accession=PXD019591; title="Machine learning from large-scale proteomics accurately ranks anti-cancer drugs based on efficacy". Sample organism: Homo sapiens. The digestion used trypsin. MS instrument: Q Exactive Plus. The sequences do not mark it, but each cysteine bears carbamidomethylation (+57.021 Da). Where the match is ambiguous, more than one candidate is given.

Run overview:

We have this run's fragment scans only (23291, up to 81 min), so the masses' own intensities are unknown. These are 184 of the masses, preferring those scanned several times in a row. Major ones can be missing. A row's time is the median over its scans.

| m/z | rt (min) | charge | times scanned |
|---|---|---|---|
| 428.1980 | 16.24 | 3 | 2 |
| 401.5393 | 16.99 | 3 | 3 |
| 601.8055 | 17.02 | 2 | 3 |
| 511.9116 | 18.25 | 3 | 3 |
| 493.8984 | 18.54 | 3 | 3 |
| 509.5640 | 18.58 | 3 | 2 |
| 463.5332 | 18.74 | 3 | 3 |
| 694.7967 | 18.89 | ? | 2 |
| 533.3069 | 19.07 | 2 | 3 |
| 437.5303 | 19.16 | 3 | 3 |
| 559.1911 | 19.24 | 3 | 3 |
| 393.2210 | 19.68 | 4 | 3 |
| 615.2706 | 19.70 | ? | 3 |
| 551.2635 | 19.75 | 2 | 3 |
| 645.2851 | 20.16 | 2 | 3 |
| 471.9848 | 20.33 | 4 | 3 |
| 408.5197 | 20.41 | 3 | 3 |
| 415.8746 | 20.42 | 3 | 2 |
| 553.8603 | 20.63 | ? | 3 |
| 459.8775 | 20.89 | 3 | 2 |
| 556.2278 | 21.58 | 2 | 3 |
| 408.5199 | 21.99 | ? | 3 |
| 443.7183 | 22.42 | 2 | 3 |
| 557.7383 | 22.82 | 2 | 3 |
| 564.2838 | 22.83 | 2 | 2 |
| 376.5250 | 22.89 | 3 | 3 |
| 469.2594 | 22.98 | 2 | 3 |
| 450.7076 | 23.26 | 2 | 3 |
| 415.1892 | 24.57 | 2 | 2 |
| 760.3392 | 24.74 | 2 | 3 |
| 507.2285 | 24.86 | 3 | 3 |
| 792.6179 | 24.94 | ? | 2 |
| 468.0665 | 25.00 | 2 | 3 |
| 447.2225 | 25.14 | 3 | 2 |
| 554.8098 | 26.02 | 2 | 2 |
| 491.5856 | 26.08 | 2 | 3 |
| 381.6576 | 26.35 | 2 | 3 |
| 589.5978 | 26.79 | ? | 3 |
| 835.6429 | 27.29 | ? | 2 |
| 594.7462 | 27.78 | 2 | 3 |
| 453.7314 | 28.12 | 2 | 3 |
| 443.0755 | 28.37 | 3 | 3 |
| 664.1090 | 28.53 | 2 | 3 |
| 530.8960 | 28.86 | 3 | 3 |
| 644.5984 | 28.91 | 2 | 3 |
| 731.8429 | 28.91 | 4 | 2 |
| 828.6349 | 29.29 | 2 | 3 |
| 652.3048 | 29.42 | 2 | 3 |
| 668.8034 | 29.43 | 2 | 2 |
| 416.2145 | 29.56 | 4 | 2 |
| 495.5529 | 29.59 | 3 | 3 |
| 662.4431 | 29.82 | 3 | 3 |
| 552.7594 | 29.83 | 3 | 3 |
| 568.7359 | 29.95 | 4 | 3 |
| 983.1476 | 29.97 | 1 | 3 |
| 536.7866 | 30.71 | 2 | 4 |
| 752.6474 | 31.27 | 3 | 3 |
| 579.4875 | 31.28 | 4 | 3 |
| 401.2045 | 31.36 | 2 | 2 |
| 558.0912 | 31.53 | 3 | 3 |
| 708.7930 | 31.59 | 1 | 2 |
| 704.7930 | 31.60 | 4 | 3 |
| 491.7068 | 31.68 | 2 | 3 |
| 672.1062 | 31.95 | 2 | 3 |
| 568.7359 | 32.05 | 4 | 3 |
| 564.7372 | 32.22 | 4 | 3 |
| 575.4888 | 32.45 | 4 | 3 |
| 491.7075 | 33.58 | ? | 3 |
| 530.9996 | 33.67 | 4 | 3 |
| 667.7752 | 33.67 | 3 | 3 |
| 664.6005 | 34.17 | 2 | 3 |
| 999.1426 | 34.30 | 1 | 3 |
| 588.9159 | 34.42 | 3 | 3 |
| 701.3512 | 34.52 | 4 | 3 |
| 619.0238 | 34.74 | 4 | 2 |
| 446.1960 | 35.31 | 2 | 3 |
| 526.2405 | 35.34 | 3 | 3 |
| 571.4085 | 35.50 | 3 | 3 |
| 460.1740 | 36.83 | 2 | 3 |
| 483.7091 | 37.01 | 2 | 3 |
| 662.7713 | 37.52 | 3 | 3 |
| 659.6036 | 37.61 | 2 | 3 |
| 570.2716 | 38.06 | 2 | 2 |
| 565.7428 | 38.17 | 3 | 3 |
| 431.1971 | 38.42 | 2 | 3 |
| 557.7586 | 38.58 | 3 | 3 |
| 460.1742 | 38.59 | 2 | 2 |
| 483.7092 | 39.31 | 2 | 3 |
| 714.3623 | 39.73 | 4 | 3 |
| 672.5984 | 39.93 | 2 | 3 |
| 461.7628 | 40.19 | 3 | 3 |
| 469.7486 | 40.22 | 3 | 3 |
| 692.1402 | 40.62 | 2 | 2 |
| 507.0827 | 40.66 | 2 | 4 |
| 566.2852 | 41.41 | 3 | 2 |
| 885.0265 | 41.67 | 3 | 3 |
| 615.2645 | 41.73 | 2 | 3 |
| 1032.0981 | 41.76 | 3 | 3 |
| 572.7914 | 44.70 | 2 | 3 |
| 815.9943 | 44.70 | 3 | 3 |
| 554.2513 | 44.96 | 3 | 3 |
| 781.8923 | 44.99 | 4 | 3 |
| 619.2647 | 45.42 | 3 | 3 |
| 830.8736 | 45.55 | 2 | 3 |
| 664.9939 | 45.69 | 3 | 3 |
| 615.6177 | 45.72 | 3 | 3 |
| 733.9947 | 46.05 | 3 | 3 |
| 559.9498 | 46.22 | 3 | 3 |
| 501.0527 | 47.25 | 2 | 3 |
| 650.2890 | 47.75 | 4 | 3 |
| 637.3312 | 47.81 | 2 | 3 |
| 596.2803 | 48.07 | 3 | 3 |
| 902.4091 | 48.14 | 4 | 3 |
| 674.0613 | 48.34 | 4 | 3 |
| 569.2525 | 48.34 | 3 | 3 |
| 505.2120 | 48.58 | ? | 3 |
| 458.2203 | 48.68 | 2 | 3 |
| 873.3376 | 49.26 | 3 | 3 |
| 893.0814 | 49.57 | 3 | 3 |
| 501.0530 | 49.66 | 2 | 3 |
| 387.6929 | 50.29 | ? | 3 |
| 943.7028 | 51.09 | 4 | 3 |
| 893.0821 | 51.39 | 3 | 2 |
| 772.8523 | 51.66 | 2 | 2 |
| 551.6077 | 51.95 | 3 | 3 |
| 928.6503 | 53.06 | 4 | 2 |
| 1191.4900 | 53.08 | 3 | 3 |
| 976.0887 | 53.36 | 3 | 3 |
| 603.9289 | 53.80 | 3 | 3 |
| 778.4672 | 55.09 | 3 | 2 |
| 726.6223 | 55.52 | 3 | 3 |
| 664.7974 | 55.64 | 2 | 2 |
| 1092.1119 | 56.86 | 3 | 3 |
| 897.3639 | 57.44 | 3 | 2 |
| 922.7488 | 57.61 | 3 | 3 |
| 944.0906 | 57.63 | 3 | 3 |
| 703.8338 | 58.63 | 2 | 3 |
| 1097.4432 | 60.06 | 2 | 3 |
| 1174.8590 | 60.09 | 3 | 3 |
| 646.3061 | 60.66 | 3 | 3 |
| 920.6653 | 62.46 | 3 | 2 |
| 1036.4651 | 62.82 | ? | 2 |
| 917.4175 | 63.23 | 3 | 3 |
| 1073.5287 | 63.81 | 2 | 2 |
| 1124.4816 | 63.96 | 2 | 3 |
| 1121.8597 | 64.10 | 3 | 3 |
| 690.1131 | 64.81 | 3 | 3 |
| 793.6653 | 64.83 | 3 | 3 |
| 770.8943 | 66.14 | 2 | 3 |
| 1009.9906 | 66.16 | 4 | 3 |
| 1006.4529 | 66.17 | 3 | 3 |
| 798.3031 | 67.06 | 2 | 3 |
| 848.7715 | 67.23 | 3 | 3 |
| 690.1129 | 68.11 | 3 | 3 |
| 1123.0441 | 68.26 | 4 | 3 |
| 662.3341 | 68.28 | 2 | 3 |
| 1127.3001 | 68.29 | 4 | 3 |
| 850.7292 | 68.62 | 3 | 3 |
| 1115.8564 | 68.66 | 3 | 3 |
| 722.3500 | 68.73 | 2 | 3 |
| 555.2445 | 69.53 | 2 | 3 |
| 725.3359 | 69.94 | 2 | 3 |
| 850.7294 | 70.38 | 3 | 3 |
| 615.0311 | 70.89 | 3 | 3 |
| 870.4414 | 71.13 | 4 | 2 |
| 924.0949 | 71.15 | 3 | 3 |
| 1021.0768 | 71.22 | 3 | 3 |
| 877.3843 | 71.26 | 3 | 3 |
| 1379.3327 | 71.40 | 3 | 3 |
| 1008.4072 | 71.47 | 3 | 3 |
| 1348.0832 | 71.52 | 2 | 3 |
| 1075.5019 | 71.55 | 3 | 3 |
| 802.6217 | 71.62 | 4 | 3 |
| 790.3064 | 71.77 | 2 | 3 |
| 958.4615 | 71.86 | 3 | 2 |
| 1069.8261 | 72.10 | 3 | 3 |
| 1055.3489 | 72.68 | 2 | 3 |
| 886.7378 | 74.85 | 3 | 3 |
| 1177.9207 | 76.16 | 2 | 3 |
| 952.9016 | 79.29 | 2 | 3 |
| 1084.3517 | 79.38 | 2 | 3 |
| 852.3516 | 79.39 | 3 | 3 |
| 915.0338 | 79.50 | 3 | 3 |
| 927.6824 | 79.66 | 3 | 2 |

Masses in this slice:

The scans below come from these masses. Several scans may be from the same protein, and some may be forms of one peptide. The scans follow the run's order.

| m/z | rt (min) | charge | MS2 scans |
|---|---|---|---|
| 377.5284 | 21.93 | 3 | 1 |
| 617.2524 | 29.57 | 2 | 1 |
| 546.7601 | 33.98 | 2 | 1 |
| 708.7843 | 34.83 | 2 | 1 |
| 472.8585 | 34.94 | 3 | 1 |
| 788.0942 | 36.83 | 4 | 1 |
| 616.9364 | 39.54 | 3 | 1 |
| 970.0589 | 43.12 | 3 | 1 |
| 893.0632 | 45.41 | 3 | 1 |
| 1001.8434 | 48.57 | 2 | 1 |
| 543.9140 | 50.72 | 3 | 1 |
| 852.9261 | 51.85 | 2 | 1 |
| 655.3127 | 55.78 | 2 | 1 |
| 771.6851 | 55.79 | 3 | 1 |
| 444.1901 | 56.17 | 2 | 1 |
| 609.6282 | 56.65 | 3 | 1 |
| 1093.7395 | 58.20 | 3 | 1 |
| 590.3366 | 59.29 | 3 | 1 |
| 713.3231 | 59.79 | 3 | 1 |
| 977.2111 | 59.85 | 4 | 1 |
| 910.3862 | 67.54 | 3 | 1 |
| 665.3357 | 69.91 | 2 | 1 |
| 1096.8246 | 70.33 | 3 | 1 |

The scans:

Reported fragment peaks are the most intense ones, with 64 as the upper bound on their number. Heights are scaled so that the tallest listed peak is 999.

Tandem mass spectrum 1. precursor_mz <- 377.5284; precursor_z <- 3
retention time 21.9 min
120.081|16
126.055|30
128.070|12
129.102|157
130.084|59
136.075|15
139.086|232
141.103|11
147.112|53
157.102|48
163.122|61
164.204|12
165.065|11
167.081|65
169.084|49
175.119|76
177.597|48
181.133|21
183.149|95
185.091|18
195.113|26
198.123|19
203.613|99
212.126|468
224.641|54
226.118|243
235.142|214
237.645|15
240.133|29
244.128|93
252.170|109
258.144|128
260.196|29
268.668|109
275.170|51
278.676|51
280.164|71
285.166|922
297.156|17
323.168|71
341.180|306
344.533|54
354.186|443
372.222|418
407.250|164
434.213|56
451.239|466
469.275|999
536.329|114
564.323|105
Fragment assignments: y(1) at 147.112 | y(2) at 275.170 | y(3) at 372.222 | y(4) at 469.275 | y(4) 2+ at 235.142 | b(2) at 285.166 | y(1)-H2O at 129.102 | y(1)-NH3 at 130.084 | y(2)-NH3 at 258.144 | b(3)-H3PO4 at 354.186 | b(3)-H3PO4 2+ at 177.597 | b(4)-H3PO4 at 451.239 | b(5)-H3PO4 at 564.323 | internal-PP at 195.113 | internal-PQ-CO at 198.123 | internal-PQ at 226.118 | internal-PPQ at 323.168
Assignment: RQS[Phospho]PLPPQK, almost certain
Protein: Protein SET (SET, Q01105)

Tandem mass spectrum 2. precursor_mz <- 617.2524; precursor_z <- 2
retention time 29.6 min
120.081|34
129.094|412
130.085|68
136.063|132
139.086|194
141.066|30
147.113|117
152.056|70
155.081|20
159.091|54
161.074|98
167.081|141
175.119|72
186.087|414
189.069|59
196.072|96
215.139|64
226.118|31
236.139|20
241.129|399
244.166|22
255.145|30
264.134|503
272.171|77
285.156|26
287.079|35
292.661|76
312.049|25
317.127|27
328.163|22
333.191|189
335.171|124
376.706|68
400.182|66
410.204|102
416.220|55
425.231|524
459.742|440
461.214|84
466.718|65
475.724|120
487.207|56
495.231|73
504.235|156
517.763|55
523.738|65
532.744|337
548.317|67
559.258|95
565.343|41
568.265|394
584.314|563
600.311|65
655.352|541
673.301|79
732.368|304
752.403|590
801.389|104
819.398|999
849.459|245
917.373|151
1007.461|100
Fragment assignments: y(1) at 147.113 | y(2) at 333.191 | y(4) at 548.317 | y(7) at 917.373 | b(3) at 186.087 | b(4) at 317.127 | y(1)-NH3 at 130.085 | y(6)-H3PO4 at 732.368 | y(7)-H3PO4 at 819.398 | y(7)-H3PO4 2+ at 410.204 | y(8)-H3PO4 2+ at 475.724 | y(9)-H3PO4 at 1007.461 | y(9)-H3PO4 2+ at 504.235 | y(10)-H3PO4 2+ at 532.744 | p-H3PO4 2+ at 568.265 | imm W at 159.091
Assignment: AGGMSDS[Phospho]SKWK, more likely than not; else AGGMS[Phospho]DSSKWK, less likely
The fragments leave the site open.
Protein: Golgi-specific brefeldin A-resistance guanine nucleotide exchange factor 1 (GBF1, Q92538)

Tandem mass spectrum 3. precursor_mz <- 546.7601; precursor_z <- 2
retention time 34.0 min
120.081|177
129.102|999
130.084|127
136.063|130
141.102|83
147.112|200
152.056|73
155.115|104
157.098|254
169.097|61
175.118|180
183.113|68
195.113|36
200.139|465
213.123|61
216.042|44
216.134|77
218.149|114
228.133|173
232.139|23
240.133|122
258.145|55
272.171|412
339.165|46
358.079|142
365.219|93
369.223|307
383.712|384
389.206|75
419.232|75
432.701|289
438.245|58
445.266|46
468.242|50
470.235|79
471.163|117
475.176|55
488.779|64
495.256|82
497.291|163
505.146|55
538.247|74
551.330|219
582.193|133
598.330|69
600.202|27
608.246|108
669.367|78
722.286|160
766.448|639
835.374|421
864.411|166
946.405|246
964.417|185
Fragment assignments: y(1) at 147.112 | y(2) at 218.149 | y(3) at 365.219 | y(4) at 608.246 | y(5) at 722.286 | y(6) at 835.374 | y(7) at 964.417 | b(2) at 258.145 | b(7) at 946.405 | y(1)-H2O at 129.102 | y(1)-NH3 at 130.084 | y(2)-H2O at 200.139 | b(2)-H2O at 240.133 | b(4)-NH3 at 468.242 | p-NH3 2+ at 538.247 | internal-LNY[Phospho] at 471.163 | internal-NY[Phospho]F at 505.146 | internal-ELNY[Phospho] at 600.202 | imm F at 120.081 | imm Y(ph) at 216.042
Assignment: KELNY[Phospho]FAK, almost certain
Protein: Phosphoglycerate kinase 1 (PGK1, P00558)

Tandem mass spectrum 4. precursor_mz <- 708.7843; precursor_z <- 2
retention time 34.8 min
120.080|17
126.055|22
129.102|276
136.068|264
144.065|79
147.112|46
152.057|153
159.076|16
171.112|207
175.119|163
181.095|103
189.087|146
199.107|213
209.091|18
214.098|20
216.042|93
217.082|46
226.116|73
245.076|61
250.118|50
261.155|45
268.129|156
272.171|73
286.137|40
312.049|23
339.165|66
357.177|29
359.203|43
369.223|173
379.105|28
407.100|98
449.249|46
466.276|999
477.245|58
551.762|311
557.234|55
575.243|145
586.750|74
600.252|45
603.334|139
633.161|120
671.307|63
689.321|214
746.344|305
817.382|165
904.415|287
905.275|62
Fragment assignments: y(1) at 175.119 | y(2) at 272.171 | y(3) at 369.223 | y(4) at 466.276 | y(5) at 603.334 | y(8) 2+ at 586.750 | b(2) at 245.076 | y(4)-NH3 at 449.249 | b(4)-H2O at 633.161 | a(2) at 217.082 | imm Y(ph) at 216.042
Assignment: EDY[Phospho]YYHPPPR, about even; else EDYY[Phospho]YHPPPR, about even
The fragments leave the site open.
Protein: Heterogeneous nuclear ribonucleoprotein R (HNRNPR, O43390)

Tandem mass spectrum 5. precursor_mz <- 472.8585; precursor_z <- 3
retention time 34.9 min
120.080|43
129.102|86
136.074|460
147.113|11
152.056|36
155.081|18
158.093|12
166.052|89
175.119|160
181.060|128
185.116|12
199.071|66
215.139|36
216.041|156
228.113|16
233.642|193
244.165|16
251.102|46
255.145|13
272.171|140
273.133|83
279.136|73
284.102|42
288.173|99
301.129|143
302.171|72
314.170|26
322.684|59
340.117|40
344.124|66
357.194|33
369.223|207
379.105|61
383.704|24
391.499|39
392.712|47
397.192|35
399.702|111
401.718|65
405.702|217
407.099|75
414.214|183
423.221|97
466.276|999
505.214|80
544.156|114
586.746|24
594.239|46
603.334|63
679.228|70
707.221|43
Fragment assignments: y(1) at 175.119 | y(2) at 272.171 | y(3) at 369.223 | y(3) 2+ at 185.116 | y(4) at 466.276 | y(4) 2+ at 233.642 | y(5) at 603.334 | y(5) 2+ at 302.171 | y(6) 2+ at 383.704 | y(7) 2+ at 505.214 | y(8) 2+ at 586.746 | y(8) 3+ at 391.499 | y(1)-NH3 at 158.093 | y(2)-NH3 at 255.145 | internal-YH-CO at 273.133 | internal-YH at 301.129 | internal-YY[Phospho]-CO at 379.105 | internal-YY[Phospho] at 407.099 | internal-Y[Phospho]YH at 544.156 | internal-YY[Phospho]YH at 707.221 | imm Y at 136.074 | imm Y(ph) at 216.041
Assignment: EDYY[Phospho]YHPPPR, more likely than not; else EDY[Phospho]YYHPPPR, less likely; else EDYYY[Phospho]HPPPR, less likely
The fragments leave the site open.
Protein: Heterogeneous nuclear ribonucleoprotein R (HNRNPR, O43390)

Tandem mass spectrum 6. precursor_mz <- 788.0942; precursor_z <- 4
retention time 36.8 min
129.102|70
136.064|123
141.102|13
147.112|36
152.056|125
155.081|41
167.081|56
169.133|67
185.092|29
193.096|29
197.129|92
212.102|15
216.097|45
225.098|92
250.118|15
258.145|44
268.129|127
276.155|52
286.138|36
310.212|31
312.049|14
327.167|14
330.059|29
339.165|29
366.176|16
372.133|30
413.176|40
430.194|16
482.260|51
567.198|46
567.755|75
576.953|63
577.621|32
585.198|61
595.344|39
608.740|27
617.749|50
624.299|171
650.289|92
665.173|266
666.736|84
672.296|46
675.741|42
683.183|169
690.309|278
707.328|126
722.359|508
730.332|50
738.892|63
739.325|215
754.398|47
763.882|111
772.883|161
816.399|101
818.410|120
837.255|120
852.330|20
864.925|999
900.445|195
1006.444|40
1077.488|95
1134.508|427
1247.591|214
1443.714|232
Fragment assignments: y(1) at 147.112 | y(2) at 276.155 | y(6) at 690.309 | y(7) at 818.410 | y(10) at 1077.488 | y(11) at 1134.508 | y(11) 2+ at 567.755 | y(12) at 1247.591 | y(12) 2+ at 624.299 | y(14) at 1443.714 | y(14) 2+ at 722.359 | y(15) 2+ at 772.883 | y(16) 2+ at 816.399 | y(17) 2+ at 864.925 | y(17) 3+ at 576.953 | y(18) 2+ at 900.445 | b(2) at 225.098 | b(3) at 372.133 | b(6) at 683.183 | b(8) at 837.255 | b(14) 2+ at 675.741 | y(1)-H2O at 129.102 | y(2)-H2O at 258.145 | y(6)-H2O at 672.296 | y(15)-H2O 2+ at 763.882 | b(6)-H2O at 665.173 | b(14)-H2O 2+ at 666.736 | internal-PG at 155.081 | internal-SP-H2O at 167.081 | internal-PV-CO at 169.133 | internal-SP at 185.092 | internal-PV at 197.129 | internal-GPG at 212.102 | internal-NT at 216.097 | internal-PST-H2O at 268.129 | internal-PST at 286.138 | internal-PVI at 310.212 | internal-SPGP at 339.165 | internal-PGPGG at 366.176 | internal-PGGSN at 413.176 | internal-PSTPV at 482.260 | internal-PSTPVI at 595.344
Assignment: SHM[Oxidation]S[Phospho]GSPGPGGSNTAPSTPVIGGSDKPGMEEK, about even; else SHM[Oxidation]SGS[Phospho]PGPGGSNTAPSTPVIGGSDKPGMEEK, about even
The fragments leave the site open.
Protein: Extended synaptotagmin-2 (ESYT2, A0FGR8)

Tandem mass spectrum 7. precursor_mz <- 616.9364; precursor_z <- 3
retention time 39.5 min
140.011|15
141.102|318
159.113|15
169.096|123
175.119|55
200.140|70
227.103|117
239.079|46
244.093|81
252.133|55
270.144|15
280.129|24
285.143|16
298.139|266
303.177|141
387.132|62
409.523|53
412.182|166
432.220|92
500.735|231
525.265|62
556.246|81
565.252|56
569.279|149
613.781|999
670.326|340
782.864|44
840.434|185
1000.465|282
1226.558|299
Fragment assignments: y(1) at 175.119 | y(2) at 303.177 | y(3) at 432.220 | y(4) at 569.279 | y(4) 2+ at 285.143 | y(5) at 670.326 | y(7) at 840.434 | y(8) at 1000.465 | y(8) 2+ at 500.735 | y(9) 2+ at 565.252 | y(10) at 1226.558 | y(10) 2+ at 613.781 | y(9)-H2O 2+ at 556.246 | y(13)-H2O 2+ at 782.864 | b(2)-H3PO4 at 169.096 | b(3)-H3PO4 at 298.139 | b(4)-H3PO4 at 412.182 | b(5)-H3PO4 at 525.265 | a(1) at 140.011 | a(2) at 239.079 | internal-PE at 227.103 | internal-EN at 244.093 | internal-PEC at 387.132
Assignment: S[Phospho]VENLPECGITHEQR, almost certain
Protein: Phosphatidylinositol 4-kinase beta (PI4KB, Q9UBF8)

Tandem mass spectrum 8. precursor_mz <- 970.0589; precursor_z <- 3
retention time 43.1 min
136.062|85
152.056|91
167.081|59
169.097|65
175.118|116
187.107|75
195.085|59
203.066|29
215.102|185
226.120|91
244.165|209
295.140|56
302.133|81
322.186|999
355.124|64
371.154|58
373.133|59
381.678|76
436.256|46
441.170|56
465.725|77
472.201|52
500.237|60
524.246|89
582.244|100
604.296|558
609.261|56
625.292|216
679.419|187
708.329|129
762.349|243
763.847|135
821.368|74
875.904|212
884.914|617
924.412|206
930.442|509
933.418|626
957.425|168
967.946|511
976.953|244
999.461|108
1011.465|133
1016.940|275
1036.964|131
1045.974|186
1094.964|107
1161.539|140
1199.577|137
Fragment assignments: y(1) at 175.118 | y(2) at 322.186 | y(4) at 524.246 | y(5) at 625.292 | y(6) at 762.349 | y(6) 2+ at 381.678 | y(8) at 930.442 | y(8) 2+ at 465.725 | b(2) at 215.102 | b(3) at 302.133 | y(9)-H3PO4 at 999.461 | y(9)-H3PO4 2+ at 500.237 | y(11)-H3PO4 at 1199.577 | y(13)-H3PO4 2+ at 708.329 | y(16)-H3PO4 2+ at 884.914 | y(18)-H3PO4 2+ at 976.953 | y(18)-H2O 2+ at 1016.940 | b(4)-H2O at 371.154 | b(5)-H2O at 472.201 | a(2) at 187.107 | internal-PA at 169.097 | internal-DS at 203.066 | internal-PQ at 226.120 | internal-HTSD at 441.170 | internal-PAHTSD at 609.261
Assignment: VDSSTNSS[Phospho]PSPQQSESLS[Phospho]PAHTSDFR, about even; else VDSSTNSSPS[Phospho]PQQSESLS[Phospho]PAHTSDFR, less likely; else VDSSTNS[Phospho]SPSPQQSESLS[Phospho]PAHTSDFR, less likely
The fragments leave the site open.
Protein: B-cell CLL/lymphoma 7 protein family member B (BCL7B, Q9BQE9)

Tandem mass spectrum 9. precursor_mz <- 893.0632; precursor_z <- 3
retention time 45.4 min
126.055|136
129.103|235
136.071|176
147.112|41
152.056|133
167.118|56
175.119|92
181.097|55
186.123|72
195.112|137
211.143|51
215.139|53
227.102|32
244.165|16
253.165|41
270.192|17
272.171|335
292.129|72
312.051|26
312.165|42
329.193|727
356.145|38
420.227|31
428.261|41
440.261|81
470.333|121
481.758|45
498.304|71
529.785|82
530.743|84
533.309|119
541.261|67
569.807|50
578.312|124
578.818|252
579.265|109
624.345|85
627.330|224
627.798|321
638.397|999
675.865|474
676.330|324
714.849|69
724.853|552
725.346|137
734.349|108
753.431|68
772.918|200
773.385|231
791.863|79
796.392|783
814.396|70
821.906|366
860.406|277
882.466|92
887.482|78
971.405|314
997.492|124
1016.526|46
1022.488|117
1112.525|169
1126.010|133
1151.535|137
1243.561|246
Fragment assignments: y(1) at 175.119 | y(3) at 329.193 | y(4) at 428.261 | y(6) at 638.397 | y(7) at 753.431 | y(8) at 882.466 | y(9) at 997.492 | y(10) at 1112.525 | y(11) at 1243.561 | y(13) 2+ at 714.849 | b(2) at 270.192 | b(4) at 498.304 | y(3)-NH3 at 312.165 | b(2)-NH3 at 253.165 | b(6)-H3PO4 at 624.345 | b(8)-H3PO4 at 796.392 | b(10)-H3PO4 at 1022.488 | b(11)-H3PO4 at 1151.535 | b(14)-H3PO4 2+ at 734.349 | b(15)-H3PO4 2+ at 791.863 | b(18)-H3PO4 2+ at 971.405 | b(21)-H3PO4 2+ at 1126.010 | p-H3PO4 3+ at 860.406 | internal-GK at 186.123 | internal-PL at 211.143 | internal-PE at 227.102 | internal-PEE at 356.145 | internal-PEEGK at 541.261
Assignment: LRVEGS[Phospho]GDPEEGKMDDEDPLVPGR, almost certain
Protein: Non-receptor tyrosine-protein kinase TYK2 (TYK2, P29597)

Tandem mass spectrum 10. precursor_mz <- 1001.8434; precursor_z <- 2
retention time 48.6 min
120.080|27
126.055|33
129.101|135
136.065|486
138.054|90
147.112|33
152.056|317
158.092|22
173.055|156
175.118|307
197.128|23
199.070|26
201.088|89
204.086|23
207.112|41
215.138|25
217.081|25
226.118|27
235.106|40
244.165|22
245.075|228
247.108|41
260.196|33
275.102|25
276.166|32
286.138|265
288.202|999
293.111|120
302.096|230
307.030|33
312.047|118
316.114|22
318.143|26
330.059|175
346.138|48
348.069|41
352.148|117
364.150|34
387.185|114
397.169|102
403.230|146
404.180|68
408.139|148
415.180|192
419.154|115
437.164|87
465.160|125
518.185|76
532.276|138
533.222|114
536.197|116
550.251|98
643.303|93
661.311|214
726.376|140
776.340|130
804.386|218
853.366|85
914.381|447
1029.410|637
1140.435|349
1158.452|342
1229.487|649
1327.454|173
Fragment assignments: y(1) at 175.118 | y(2) at 288.202 | y(3) at 403.230 | y(4) at 532.276 | y(5) at 661.311 | y(6) at 776.340 | b(3) at 286.138 | b(4) at 415.180 | y(1)-NH3 at 158.092 | y(5)-H2O at 643.303 | y(11)-H3PO4 at 1327.454 | b(4)-H2O at 397.169 | a(4) at 387.185 | internal-GDE at 302.096 | internal-AED at 316.114 | internal-EYA-H2O at 346.138 | internal-EYA at 364.150 | internal-DEY at 408.139 | internal-GDEY at 465.160
Assignment: IGDEYAEDS[Phospho]S[Phospho]DEEDIR, more likely than not; else IGDEY[Phospho]AEDS[Phospho]SDEEDIR, less likely; else IGDEY[Phospho]AEDSS[Phospho]DEEDIR, less likely
The fragments leave the site open.
Protein: Ribosome biogenesis protein BOP1 (BOP1, Q14137)

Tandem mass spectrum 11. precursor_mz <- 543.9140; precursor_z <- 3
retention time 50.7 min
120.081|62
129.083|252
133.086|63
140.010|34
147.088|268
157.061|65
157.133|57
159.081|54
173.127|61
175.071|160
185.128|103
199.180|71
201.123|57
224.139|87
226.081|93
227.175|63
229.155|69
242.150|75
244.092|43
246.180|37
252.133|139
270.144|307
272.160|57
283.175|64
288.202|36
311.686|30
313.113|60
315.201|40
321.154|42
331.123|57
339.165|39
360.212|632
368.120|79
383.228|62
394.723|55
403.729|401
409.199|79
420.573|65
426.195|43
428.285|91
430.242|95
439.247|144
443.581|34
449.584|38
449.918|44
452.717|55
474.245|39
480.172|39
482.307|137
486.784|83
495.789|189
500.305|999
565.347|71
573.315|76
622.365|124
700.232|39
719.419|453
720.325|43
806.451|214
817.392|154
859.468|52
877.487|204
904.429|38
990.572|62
Fragment assignments: y(2) at 246.180 | y(7) at 817.392 | y(7) 2+ at 409.199 | y(8) at 904.429 | y(8) 2+ at 452.717 | b(2) at 175.071 | y(2)-NH3 at 229.155 | y(3)-H3PO4 at 315.201 | y(4)-H3PO4 at 428.285 | y(5)-H3PO4 at 565.347 | y(5)-H3PO4 2+ at 283.175 | y(6)-H3PO4 at 622.365 | y(6)-H3PO4 2+ at 311.686 | y(7)-H3PO4 at 719.419 | y(7)-H3PO4 2+ at 360.212 | y(8)-H3PO4 at 806.451 | y(8)-H3PO4 2+ at 403.729 | y(9)-H3PO4 at 877.487 | y(9)-H3PO4 2+ at 439.247 | y(10)-H3PO4 at 990.572 | y(10)-H3PO4 2+ at 495.789 | b(2)-H2O at 157.061 | b(3)-H3PO4 at 244.092 | b(4)-H3PO4 at 331.123 | internal-LA-CO at 157.133 | internal-SL-CO at 173.127 | internal-LA at 185.128 | internal-LL-CO at 199.180 | internal-SL at 201.123 | internal-LL at 227.175 | internal-LAS at 272.160 | internal-S[Phospho]SL at 368.120
Assignment: SSS[Phospho]SLLASPGHIS[Phospho]VK, about even; else SSSS[Phospho]LLASPGHIS[Phospho]VK, less likely; else S[Phospho]SSSLLASPGHIS[Phospho]VK, less likely; else SS[Phospho]SSLLASPGHIS[Phospho]VK, less likely
The fragments leave the site open.
Protein: Extended synaptotagmin-2 (ESYT2, A0FGR8)

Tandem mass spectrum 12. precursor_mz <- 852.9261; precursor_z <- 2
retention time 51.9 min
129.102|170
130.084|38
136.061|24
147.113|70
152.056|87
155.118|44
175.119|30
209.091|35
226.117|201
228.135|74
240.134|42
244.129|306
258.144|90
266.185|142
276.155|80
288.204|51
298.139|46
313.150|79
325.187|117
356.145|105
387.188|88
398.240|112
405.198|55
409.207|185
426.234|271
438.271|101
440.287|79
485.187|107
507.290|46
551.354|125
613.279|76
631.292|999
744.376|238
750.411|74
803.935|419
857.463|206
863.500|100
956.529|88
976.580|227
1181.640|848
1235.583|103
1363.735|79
Fragment assignments: y(1) at 147.113 | y(2) at 276.155 | y(3) at 405.198 | y(5) at 631.292 | y(6) at 744.376 | y(7) at 857.463 | y(8) at 956.529 | y(10) at 1181.640 | b(2) at 244.129 | y(1)-H2O at 129.102 | y(1)-NH3 at 130.084 | y(2)-H2O at 258.144 | y(3)-H2O at 387.188 | y(5)-H2O at 613.279 | y(12)-H3PO4 at 1363.735 | b(2)-H2O at 226.117 | b(3)-H3PO4 at 313.150 | b(4)-H3PO4 at 426.234 | b(7)-H3PO4 at 750.411 | b(8)-H3PO4 at 863.500 | b(9)-H3PO4 at 976.580 | p-H3PO4 2+ at 803.935 | internal-QV at 228.135 | internal-PQV at 325.187 | internal-PEE at 356.145 | internal-IPQV at 438.271 | internal-PEEE at 485.187 | internal-PQVLL at 551.354
Assignment: KDS[Phospho]IPQVLLPEEEK, almost certain
Protein: Rho guanine nucleotide exchange factor 6 (ARHGEF6, Q15052)

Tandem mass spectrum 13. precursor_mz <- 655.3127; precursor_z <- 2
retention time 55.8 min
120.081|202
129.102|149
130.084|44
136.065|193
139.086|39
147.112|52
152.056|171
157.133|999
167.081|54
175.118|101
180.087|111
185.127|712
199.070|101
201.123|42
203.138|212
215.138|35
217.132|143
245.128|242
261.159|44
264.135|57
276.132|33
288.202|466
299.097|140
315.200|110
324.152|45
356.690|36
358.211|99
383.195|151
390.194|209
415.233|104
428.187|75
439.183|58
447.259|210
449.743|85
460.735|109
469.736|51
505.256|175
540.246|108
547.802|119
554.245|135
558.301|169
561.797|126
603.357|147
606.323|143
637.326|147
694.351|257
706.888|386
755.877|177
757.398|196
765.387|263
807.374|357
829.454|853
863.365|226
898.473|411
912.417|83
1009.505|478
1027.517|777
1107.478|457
Fragment assignments: y(2) at 203.138 | y(4) at 447.259 | y(5) at 603.357 | y(7) at 829.454 | y(7) 2+ at 415.233 | b(2) at 185.127 | b(7) at 863.365 | b(9) at 1107.478 | b(9) 2+ at 554.245 | y(8)-H3PO4 at 898.473 | y(8)-H3PO4 2+ at 449.743 | y(9)-H3PO4 at 1027.517 | b(4)-H3PO4 at 383.195 | b(7)-H3PO4 at 765.387 | b(9)-H3PO4 at 1009.505 | b(9)-H3PO4 2+ at 505.256 | b(10)-H3PO4 2+ at 561.797 | a(2) at 157.133 | p-H3PO4 2+ at 606.323 | internal-PF-CO at 217.132 | internal-PF at 245.128 | internal-FL at 261.159 | internal-PFL at 358.211 | imm F at 120.081
Assignment: ALES[Phospho]PERPFLA, almost certain
Protein: Phosphoglycerate kinase 1 (PGK1, P00558)

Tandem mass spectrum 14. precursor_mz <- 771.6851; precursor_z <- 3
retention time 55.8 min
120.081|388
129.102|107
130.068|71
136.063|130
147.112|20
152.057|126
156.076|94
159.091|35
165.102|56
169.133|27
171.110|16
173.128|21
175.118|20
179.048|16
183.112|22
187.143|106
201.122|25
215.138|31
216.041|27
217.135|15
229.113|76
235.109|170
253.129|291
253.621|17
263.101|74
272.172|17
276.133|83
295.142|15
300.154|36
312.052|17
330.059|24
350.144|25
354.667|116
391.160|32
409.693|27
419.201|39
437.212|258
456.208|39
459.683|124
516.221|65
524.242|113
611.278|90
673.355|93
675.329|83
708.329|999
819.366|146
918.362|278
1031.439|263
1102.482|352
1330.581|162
Fragment assignments: y(1) at 156.076 | y(2) at 253.129 | y(4) at 437.212 | y(5) at 524.242 | y(6) at 611.278 | y(7) at 708.329 | y(7) 2+ at 354.667 | b(7) at 675.329 | b(8) at 918.362 | b(8) 2+ at 459.683 | b(9) at 1031.439 | b(9) 2+ at 516.221 | b(10) at 1102.482 | b(12) at 1330.581 | y(4)-H2O at 419.201 | y(5)-H2O 2+ at 253.621 | y(8)-NH3 at 819.366 | y(8)-H2O 2+ at 409.693 | b(3)-NH3 at 300.154 | internal-DF at 263.101 | internal-FQ at 276.133 | internal-DFQ at 391.160 | internal-PSSPS at 456.208 | imm F at 120.081 | imm Y(ph) at 216.041
Assignment: KSTGSVDY[Phospho]LALDFQPSSPSPH, almost certain
Protein: GRB2-associated-binding protein 2 (GAB2, Q9UQC2)

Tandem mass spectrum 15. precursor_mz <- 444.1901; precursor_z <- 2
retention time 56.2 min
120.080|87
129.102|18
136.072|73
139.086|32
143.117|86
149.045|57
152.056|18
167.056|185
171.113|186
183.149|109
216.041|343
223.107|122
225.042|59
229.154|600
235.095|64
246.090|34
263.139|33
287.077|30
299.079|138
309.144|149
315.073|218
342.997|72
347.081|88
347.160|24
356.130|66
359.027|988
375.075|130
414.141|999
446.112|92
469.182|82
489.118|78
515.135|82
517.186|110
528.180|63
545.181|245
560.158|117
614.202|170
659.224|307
Fragment assignments: y(2) at 229.154 | b(2) at 171.113 | b(3) at 414.141 | b(4) at 545.181 | b(5) at 659.224 | a(2) at 143.117 | a(4) at 517.186 | internal-AY[Phospho]M at 446.112 | internal-Y[Phospho]MN at 489.118 | internal-AY[Phospho]MN at 560.158 | imm Y(ph) at 216.041
Assignment: VAY[Phospho]MNPI, highly likely
Protein: Protein FAM133B (FAM133B, Q5BKY9) (or a close relative)

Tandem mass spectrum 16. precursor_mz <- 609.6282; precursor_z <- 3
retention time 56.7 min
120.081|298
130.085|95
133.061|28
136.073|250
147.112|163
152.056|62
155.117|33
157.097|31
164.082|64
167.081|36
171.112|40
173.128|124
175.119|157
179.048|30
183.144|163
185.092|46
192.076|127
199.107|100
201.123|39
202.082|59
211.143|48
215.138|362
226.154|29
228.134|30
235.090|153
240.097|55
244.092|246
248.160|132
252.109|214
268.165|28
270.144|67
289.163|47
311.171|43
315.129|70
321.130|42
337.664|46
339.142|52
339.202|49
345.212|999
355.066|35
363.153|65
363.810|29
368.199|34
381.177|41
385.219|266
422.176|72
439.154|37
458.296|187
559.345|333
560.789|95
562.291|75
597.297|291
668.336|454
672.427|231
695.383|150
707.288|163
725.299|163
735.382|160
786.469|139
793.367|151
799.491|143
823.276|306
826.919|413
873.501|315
Fragment assignments: y(1) at 147.112 | y(2) at 248.160 | y(3) at 345.212 | y(4) at 458.296 | y(5) at 559.345 | y(6) at 672.427 | y(7) at 786.469 | y(8) at 873.501 | b(2) at 252.109 | b(3) at 339.142 | y(1)-NH3 at 130.085 | b(3)-H2O at 321.130 | b(4)-H2O at 422.176 | b(7)-H2O at 823.276 | internal-PT-CO at 171.112 | internal-SL-CO at 173.128 | internal-PT at 199.107 | internal-SL at 201.123 | internal-SN at 202.082 | internal-LP at 211.143 | internal-LT at 215.138 | internal-NL at 228.134 | imm F at 120.081
Assignment: NHSTS[Phospho]FSLSNLTLPTK, about even; else NHSTSFS[Phospho]LSNLTLPTK, less likely; else NHST[Phospho]SFSLSNLTLPTK, less likely; else NHS[Phospho]TSFSLSNLTLPTK, less likely
The fragments leave the site open.
Protein: MAP kinase-activating death domain protein (MADD, Q8WXG6)

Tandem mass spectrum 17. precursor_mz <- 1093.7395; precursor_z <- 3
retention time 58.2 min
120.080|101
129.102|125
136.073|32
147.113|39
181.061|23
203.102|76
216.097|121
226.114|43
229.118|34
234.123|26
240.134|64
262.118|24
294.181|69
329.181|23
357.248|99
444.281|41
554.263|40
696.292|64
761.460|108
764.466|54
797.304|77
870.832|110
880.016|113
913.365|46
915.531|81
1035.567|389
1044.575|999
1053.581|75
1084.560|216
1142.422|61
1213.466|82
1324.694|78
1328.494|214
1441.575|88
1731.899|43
Fragment assignments: y(2) at 294.181 | y(4) at 554.263 | y(7) at 913.365 | y(9) at 1142.422 | y(10) at 1213.466 | y(11) at 1328.494 | y(12) at 1441.575 | b(2) at 216.097 | b(3) at 329.181 | b(6) at 696.292 | b(14)-H3PO4 2+ at 797.304 | b(15)-H3PO4 2+ at 870.832 | imm F at 120.080
Assignment: SQLDDHPES[Phospho]DDEENFIDANDDEDMEKF, highly likely
Protein: CCAAT/enhancer-binding protein zeta (CEBPZ, Q03701)

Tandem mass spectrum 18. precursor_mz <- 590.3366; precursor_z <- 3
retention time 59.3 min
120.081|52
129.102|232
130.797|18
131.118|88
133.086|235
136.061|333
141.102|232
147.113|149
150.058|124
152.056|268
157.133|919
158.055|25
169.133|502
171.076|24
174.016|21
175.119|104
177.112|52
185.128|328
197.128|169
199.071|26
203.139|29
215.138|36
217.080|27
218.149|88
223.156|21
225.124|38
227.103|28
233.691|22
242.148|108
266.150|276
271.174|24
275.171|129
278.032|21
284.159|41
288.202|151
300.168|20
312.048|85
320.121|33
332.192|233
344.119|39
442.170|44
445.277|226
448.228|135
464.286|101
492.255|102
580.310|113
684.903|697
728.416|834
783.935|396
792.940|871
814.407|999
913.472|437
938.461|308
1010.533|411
Fragment assignments: y(1) at 147.113 | y(2) at 218.149 | y(3) at 275.171 | y(4) at 332.192 | y(5) at 445.277 | y(13) 2+ at 684.903 | y(14) 2+ at 728.416 | y(15) 2+ at 792.940 | b(2) at 185.128 | y(1)-H2O at 129.102 | y(15)-H2O 2+ at 783.935 | a(2) at 157.133 | internal-ES-H2O at 199.071 | internal-ES at 217.080 | internal-PE at 227.103 | imm F at 120.081
Assignment: ALESPERPFLAILGGAK, almost certain
Protein: Phosphoglycerate kinase 1 (PGK1, P00558)

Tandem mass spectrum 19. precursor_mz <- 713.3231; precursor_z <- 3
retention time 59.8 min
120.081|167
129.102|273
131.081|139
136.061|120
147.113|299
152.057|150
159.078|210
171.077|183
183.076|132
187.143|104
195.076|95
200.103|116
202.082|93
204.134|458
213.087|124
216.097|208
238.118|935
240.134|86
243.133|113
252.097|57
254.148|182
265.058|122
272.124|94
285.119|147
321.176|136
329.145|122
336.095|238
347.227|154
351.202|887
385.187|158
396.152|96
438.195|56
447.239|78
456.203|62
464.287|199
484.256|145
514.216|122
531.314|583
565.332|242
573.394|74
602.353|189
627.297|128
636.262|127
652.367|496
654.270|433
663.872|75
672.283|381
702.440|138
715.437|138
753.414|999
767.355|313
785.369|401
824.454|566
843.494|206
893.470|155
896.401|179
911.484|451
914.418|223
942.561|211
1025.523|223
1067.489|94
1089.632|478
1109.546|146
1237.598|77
Fragment assignments: y(1) at 147.113 | y(2) at 204.134 | y(3) at 351.202 | y(4) at 464.287 | y(5) at 565.332 | y(6) at 652.367 | y(7) at 753.414 | y(8) at 824.454 | y(9) at 911.484 | y(10) at 1025.523 | b(2) at 159.078 | y(1)-H2O at 129.102 | y(9)-H2O at 893.470 | y(9)-H2O 2+ at 447.239 | y(11)-NH3 at 1109.546 | y(12)-H2O at 1237.598 | b(3)-H2O at 254.148 | b(7)-H3PO4 at 672.283 | b(8)-H3PO4 at 785.369 | b(9)-H3PO4 at 914.418 | a(2) at 131.081 | internal-NS at 202.082 | internal-TN at 216.097 | internal-EI at 243.133 | imm F at 120.081
Assignment: GTLSDS[Phospho]EIETNSATSTIFGK, about even; else GTLS[Phospho]DSEIETNSATSTIFGK, about even; else GT[Phospho]LSDSEIETNSATSTIFGK, less likely
The fragments leave the site open.
Protein: MAP kinase-activating death domain protein (MADD, Q8WXG6)

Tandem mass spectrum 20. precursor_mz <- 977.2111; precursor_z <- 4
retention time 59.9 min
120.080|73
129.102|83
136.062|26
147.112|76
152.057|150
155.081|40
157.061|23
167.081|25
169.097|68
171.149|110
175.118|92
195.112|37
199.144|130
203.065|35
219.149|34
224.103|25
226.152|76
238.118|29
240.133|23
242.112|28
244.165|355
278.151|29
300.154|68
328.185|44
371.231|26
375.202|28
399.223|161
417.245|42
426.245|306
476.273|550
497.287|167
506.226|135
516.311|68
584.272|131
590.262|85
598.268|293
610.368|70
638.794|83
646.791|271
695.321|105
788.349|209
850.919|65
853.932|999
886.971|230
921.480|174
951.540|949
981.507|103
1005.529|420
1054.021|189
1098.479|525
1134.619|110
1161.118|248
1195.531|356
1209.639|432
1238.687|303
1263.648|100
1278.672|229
Fragment assignments: y(1) at 175.118 | y(4) at 426.245 | y(5) at 497.287 | y(6) at 610.368 | y(9) at 951.540 | y(9) 2+ at 476.273 | y(12) at 1238.687 | y(17) 2+ at 886.971 | b(2) at 203.065 | b(7) at 788.349 | y(11)-NH3 at 1134.619 | y(18)-H3PO4 2+ at 921.480 | y(20)-H3PO4 2+ at 1005.529 | y(23)-H3PO4 2+ at 1161.118 | y(24)-H3PO4 2+ at 1209.639 | b(10)-H3PO4 2+ at 506.226 | b(11)-H3PO4 at 1098.479 | b(12)-H3PO4 at 1195.531 | b(12)-H3PO4 2+ at 598.268 | b(13)-H3PO4 2+ at 646.791 | b(14)-H3PO4 2+ at 695.321 | b(17)-H3PO4 2+ at 850.919 | internal-PG at 155.081 | internal-PA at 169.097 | internal-PP at 195.112 | internal-GSP-H2O at 224.103 | internal-GSP at 242.112 | imm F at 120.080
Assignment: SDNSDIRPS[Phospho]GSPPPPTLPAS[Phospho]PSNHVSSLPPFIAPPGR, about even; else SDNSDIRPSGS[Phospho]PPPPTLPAS[Phospho]PSNHVSSLPPFIAPPGR, less likely; else SDNS[Phospho]DIRPSGSPPPPTLPAS[Phospho]PSNHVSSLPPFIAPPGR, less likely
The fragments leave the site open.
Protein: Histone-lysine N-methyltransferase 2C (KMT2C, Q8NEZ4)

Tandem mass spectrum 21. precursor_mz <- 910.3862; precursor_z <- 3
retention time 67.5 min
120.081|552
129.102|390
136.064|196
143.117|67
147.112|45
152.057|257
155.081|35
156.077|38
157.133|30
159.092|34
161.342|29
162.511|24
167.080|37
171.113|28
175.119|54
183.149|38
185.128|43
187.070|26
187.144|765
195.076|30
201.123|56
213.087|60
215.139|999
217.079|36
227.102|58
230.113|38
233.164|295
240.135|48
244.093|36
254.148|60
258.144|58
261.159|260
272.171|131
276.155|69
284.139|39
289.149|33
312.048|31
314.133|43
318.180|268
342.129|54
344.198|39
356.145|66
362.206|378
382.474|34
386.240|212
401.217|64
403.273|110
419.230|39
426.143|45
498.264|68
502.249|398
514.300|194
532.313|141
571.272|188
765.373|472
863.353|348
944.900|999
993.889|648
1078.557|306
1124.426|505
Fragment assignments: y(1) at 147.112 | y(2) at 276.155 | y(4) at 502.249 | y(7) at 863.353 | b(2) at 215.139 | b(3) at 362.206 | b(5) at 532.313 | y(1)-H2O at 129.102 | y(2)-H2O at 258.144 | y(5)-H3PO4 at 571.272 | y(7)-H3PO4 at 765.373 | y(17)-H3PO4 2+ at 993.889 | b(3)-H2O at 344.198 | b(5)-H2O at 514.300 | a(2) at 187.144 | internal-LG-CO at 143.117 | internal-LG at 171.113 | internal-PD at 213.087 | internal-PE at 227.102 | internal-LF-CO at 233.164 | internal-EN at 244.093 | internal-LF at 261.159 | internal-FLG at 318.180 | internal-PDE at 342.129 | internal-PEE at 356.145 | imm F at 120.081
Assignment: TLFLGIPDENFEDHS[Phospho]APPS[Phospho]PEEK, highly likely
Protein: Mitogen-activated protein kinase kinase kinase 5 (MAP3K5, Q99683)

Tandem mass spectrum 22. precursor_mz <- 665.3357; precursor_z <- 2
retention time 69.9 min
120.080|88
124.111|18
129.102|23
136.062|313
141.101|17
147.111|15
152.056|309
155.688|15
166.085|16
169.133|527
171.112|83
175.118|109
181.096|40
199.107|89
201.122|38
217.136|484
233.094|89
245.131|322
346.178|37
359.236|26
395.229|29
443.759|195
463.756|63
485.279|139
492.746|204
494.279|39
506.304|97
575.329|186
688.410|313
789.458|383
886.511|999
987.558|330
Fragment assignments: y(1) at 175.118 | y(3) at 359.236 | y(4) at 506.304 | y(8) 2+ at 492.746 | b(2) at 245.131 | b(3) at 346.178 | y(5)-H3PO4 at 575.329 | y(6)-H3PO4 at 688.410 | y(7)-H3PO4 at 789.458 | y(7)-H3PO4 2+ at 395.229 | y(8)-H3PO4 at 886.511 | y(8)-H3PO4 2+ at 443.759 | y(9)-H3PO4 at 987.558 | y(9)-H3PO4 2+ at 494.279 | a(2) at 217.136 | internal-TP-CO at 171.112 | internal-TP-H2O at 181.096 | internal-TP at 199.107 | internal-MT at 233.094 | imm F at 120.080
Assignment: LMTPTLS[Phospho]FLAR, almost certain
Protein: MAP7 domain-containing protein 1 (MAP7D1, Q3KQU3)

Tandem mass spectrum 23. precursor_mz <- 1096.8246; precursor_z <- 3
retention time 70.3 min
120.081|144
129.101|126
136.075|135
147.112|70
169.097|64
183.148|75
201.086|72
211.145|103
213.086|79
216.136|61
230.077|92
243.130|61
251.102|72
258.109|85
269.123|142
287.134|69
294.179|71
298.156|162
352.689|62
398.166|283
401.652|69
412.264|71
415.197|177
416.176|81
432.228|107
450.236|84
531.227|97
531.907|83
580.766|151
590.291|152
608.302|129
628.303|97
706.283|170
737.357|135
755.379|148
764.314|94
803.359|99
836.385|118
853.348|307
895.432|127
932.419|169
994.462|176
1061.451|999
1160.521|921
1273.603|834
Fragment assignments: y(1) at 147.112 | y(2) at 294.179 | y(6) at 706.283 | y(7) at 853.348 | b(6) at 764.314 | b(8) at 932.419 | b(9) at 1061.451 | b(9) 2+ at 531.227 | b(10) at 1160.521 | b(10) 2+ at 580.766 | b(11) at 1273.603 | y(1)-H2O at 129.101 | y(4)-H3PO4 at 450.236 | y(6)-H3PO4 at 608.302 | y(7)-H3PO4 at 755.379 | b(11)-H2O 2+ at 628.303 | b(16)-NH3 2+ at 836.385 | internal-PA at 169.097 | internal-AE at 201.086 | internal-DP at 213.086 | internal-EQ at 258.109 | internal-GTGA at 287.134 | imm F at 120.081 | imm Y at 136.075
Assignment: EESFRDPAEVLGTGAEVDYLEQFGTS[Phospho]SFK, about even; else EESFRDPAEVLGTGAEVDYLEQFGTSS[Phospho]FK, less likely; else EESFRDPAEVLGTGAEVDYLEQFGT[Phospho]SSFK, less likely
The fragments leave the site open.
Protein: Transforming acidic coiled-coil-containing protein 3 (TACC3, Q9Y6A5)

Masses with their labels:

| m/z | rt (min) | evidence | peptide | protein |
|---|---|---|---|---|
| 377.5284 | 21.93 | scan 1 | RQS[Phospho]PLPPQK | SET |
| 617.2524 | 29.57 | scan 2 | AGGMSDS[Phospho]SKWK (site uncertain) | GBF1 |
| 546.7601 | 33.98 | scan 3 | KELNY[Phospho]FAK | PGK1 |
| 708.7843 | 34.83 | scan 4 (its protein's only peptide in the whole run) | EDY[Phospho]YYHPPPR (site uncertain) | HNRNPR (rests on one peptide) |
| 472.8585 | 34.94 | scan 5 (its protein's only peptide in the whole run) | EDYY[Phospho]YHPPPR (site uncertain) | HNRNPR (rests on one peptide) |
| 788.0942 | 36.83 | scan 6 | SHM[Oxidation]S[Phospho]GSPGPGGSNTAPSTPVIGGSDKPGMEEK (site uncertain) | ESYT2 |
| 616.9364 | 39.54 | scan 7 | S[Phospho]VENLPECGITHEQR | PI4KB |
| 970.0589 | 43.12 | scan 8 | VDSSTNSS[Phospho]PSPQQSESLS[Phospho]PAHTSDFR (site uncertain) | BCL7B |
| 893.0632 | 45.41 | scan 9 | LRVEGS[Phospho]GDPEEGKMDDEDPLVPGR | TYK2 |
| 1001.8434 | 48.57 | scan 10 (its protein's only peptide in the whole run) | IGDEYAEDS[Phospho]S[Phospho]DEEDIR (site uncertain) | BOP1 (rests on one peptide) |
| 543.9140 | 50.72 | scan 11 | SSS[Phospho]SLLASPGHIS[Phospho]VK (site uncertain) | ESYT2 |
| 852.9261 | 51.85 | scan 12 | KDS[Phospho]IPQVLLPEEEK | ARHGEF6 |
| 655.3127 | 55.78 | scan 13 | ALES[Phospho]PERPFLA | PGK1 |
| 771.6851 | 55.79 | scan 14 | KSTGSVDY[Phospho]LALDFQPSSPSPH | GAB2 |
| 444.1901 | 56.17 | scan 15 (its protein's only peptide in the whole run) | VAY[Phospho]MNPI | FAM133B (or a close relative) (rests on one peptide) |
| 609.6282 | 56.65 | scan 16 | NHSTS[Phospho]FSLSNLTLPTK (site uncertain) | MADD |
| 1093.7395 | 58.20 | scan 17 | SQLDDHPES[Phospho]DDEENFIDANDDEDMEKF | CEBPZ |
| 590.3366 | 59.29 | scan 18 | ALESPERPFLAILGGAK | PGK1 |
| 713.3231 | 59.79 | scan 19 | GTLSDS[Phospho]EIETNSATSTIFGK (site uncertain) | MADD |
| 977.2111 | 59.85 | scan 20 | SDNSDIRPS[Phospho]GSPPPPTLPAS[Phospho]PSNHVSSLPPFIAPPGR (site uncertain) | KMT2C |
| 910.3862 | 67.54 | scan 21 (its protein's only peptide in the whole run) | TLFLGIPDENFEDHS[Phospho]APPS[Phospho]PEEK | MAP3K5 (rests on one peptide) |
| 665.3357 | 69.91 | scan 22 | LMTPTLS[Phospho]FLAR | MAP7D1 |
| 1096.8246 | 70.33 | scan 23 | EESFRDPAEVLGTGAEVDYLEQFGTS[Phospho]SFK (site uncertain) | TACC3 |

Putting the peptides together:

- Scans 3, 13 and 18: 3 peptides of Phosphoglycerate kinase 1 (PGK1, P00558). These scans cover residues 192-216 of its 417 residues.
- Scans 6 and 11: 2 peptides of Extended synaptotagmin-2 (ESYT2, A0FGR8). These scans cover residues 688-719 and 736-750 of its 921 residues.
- Scans 16 and 19: 2 peptides of MAP kinase-activating death domain protein (MADD, Q8WXG6). These scans cover residues 856-871 and 1236-1255 of its 1647 residues.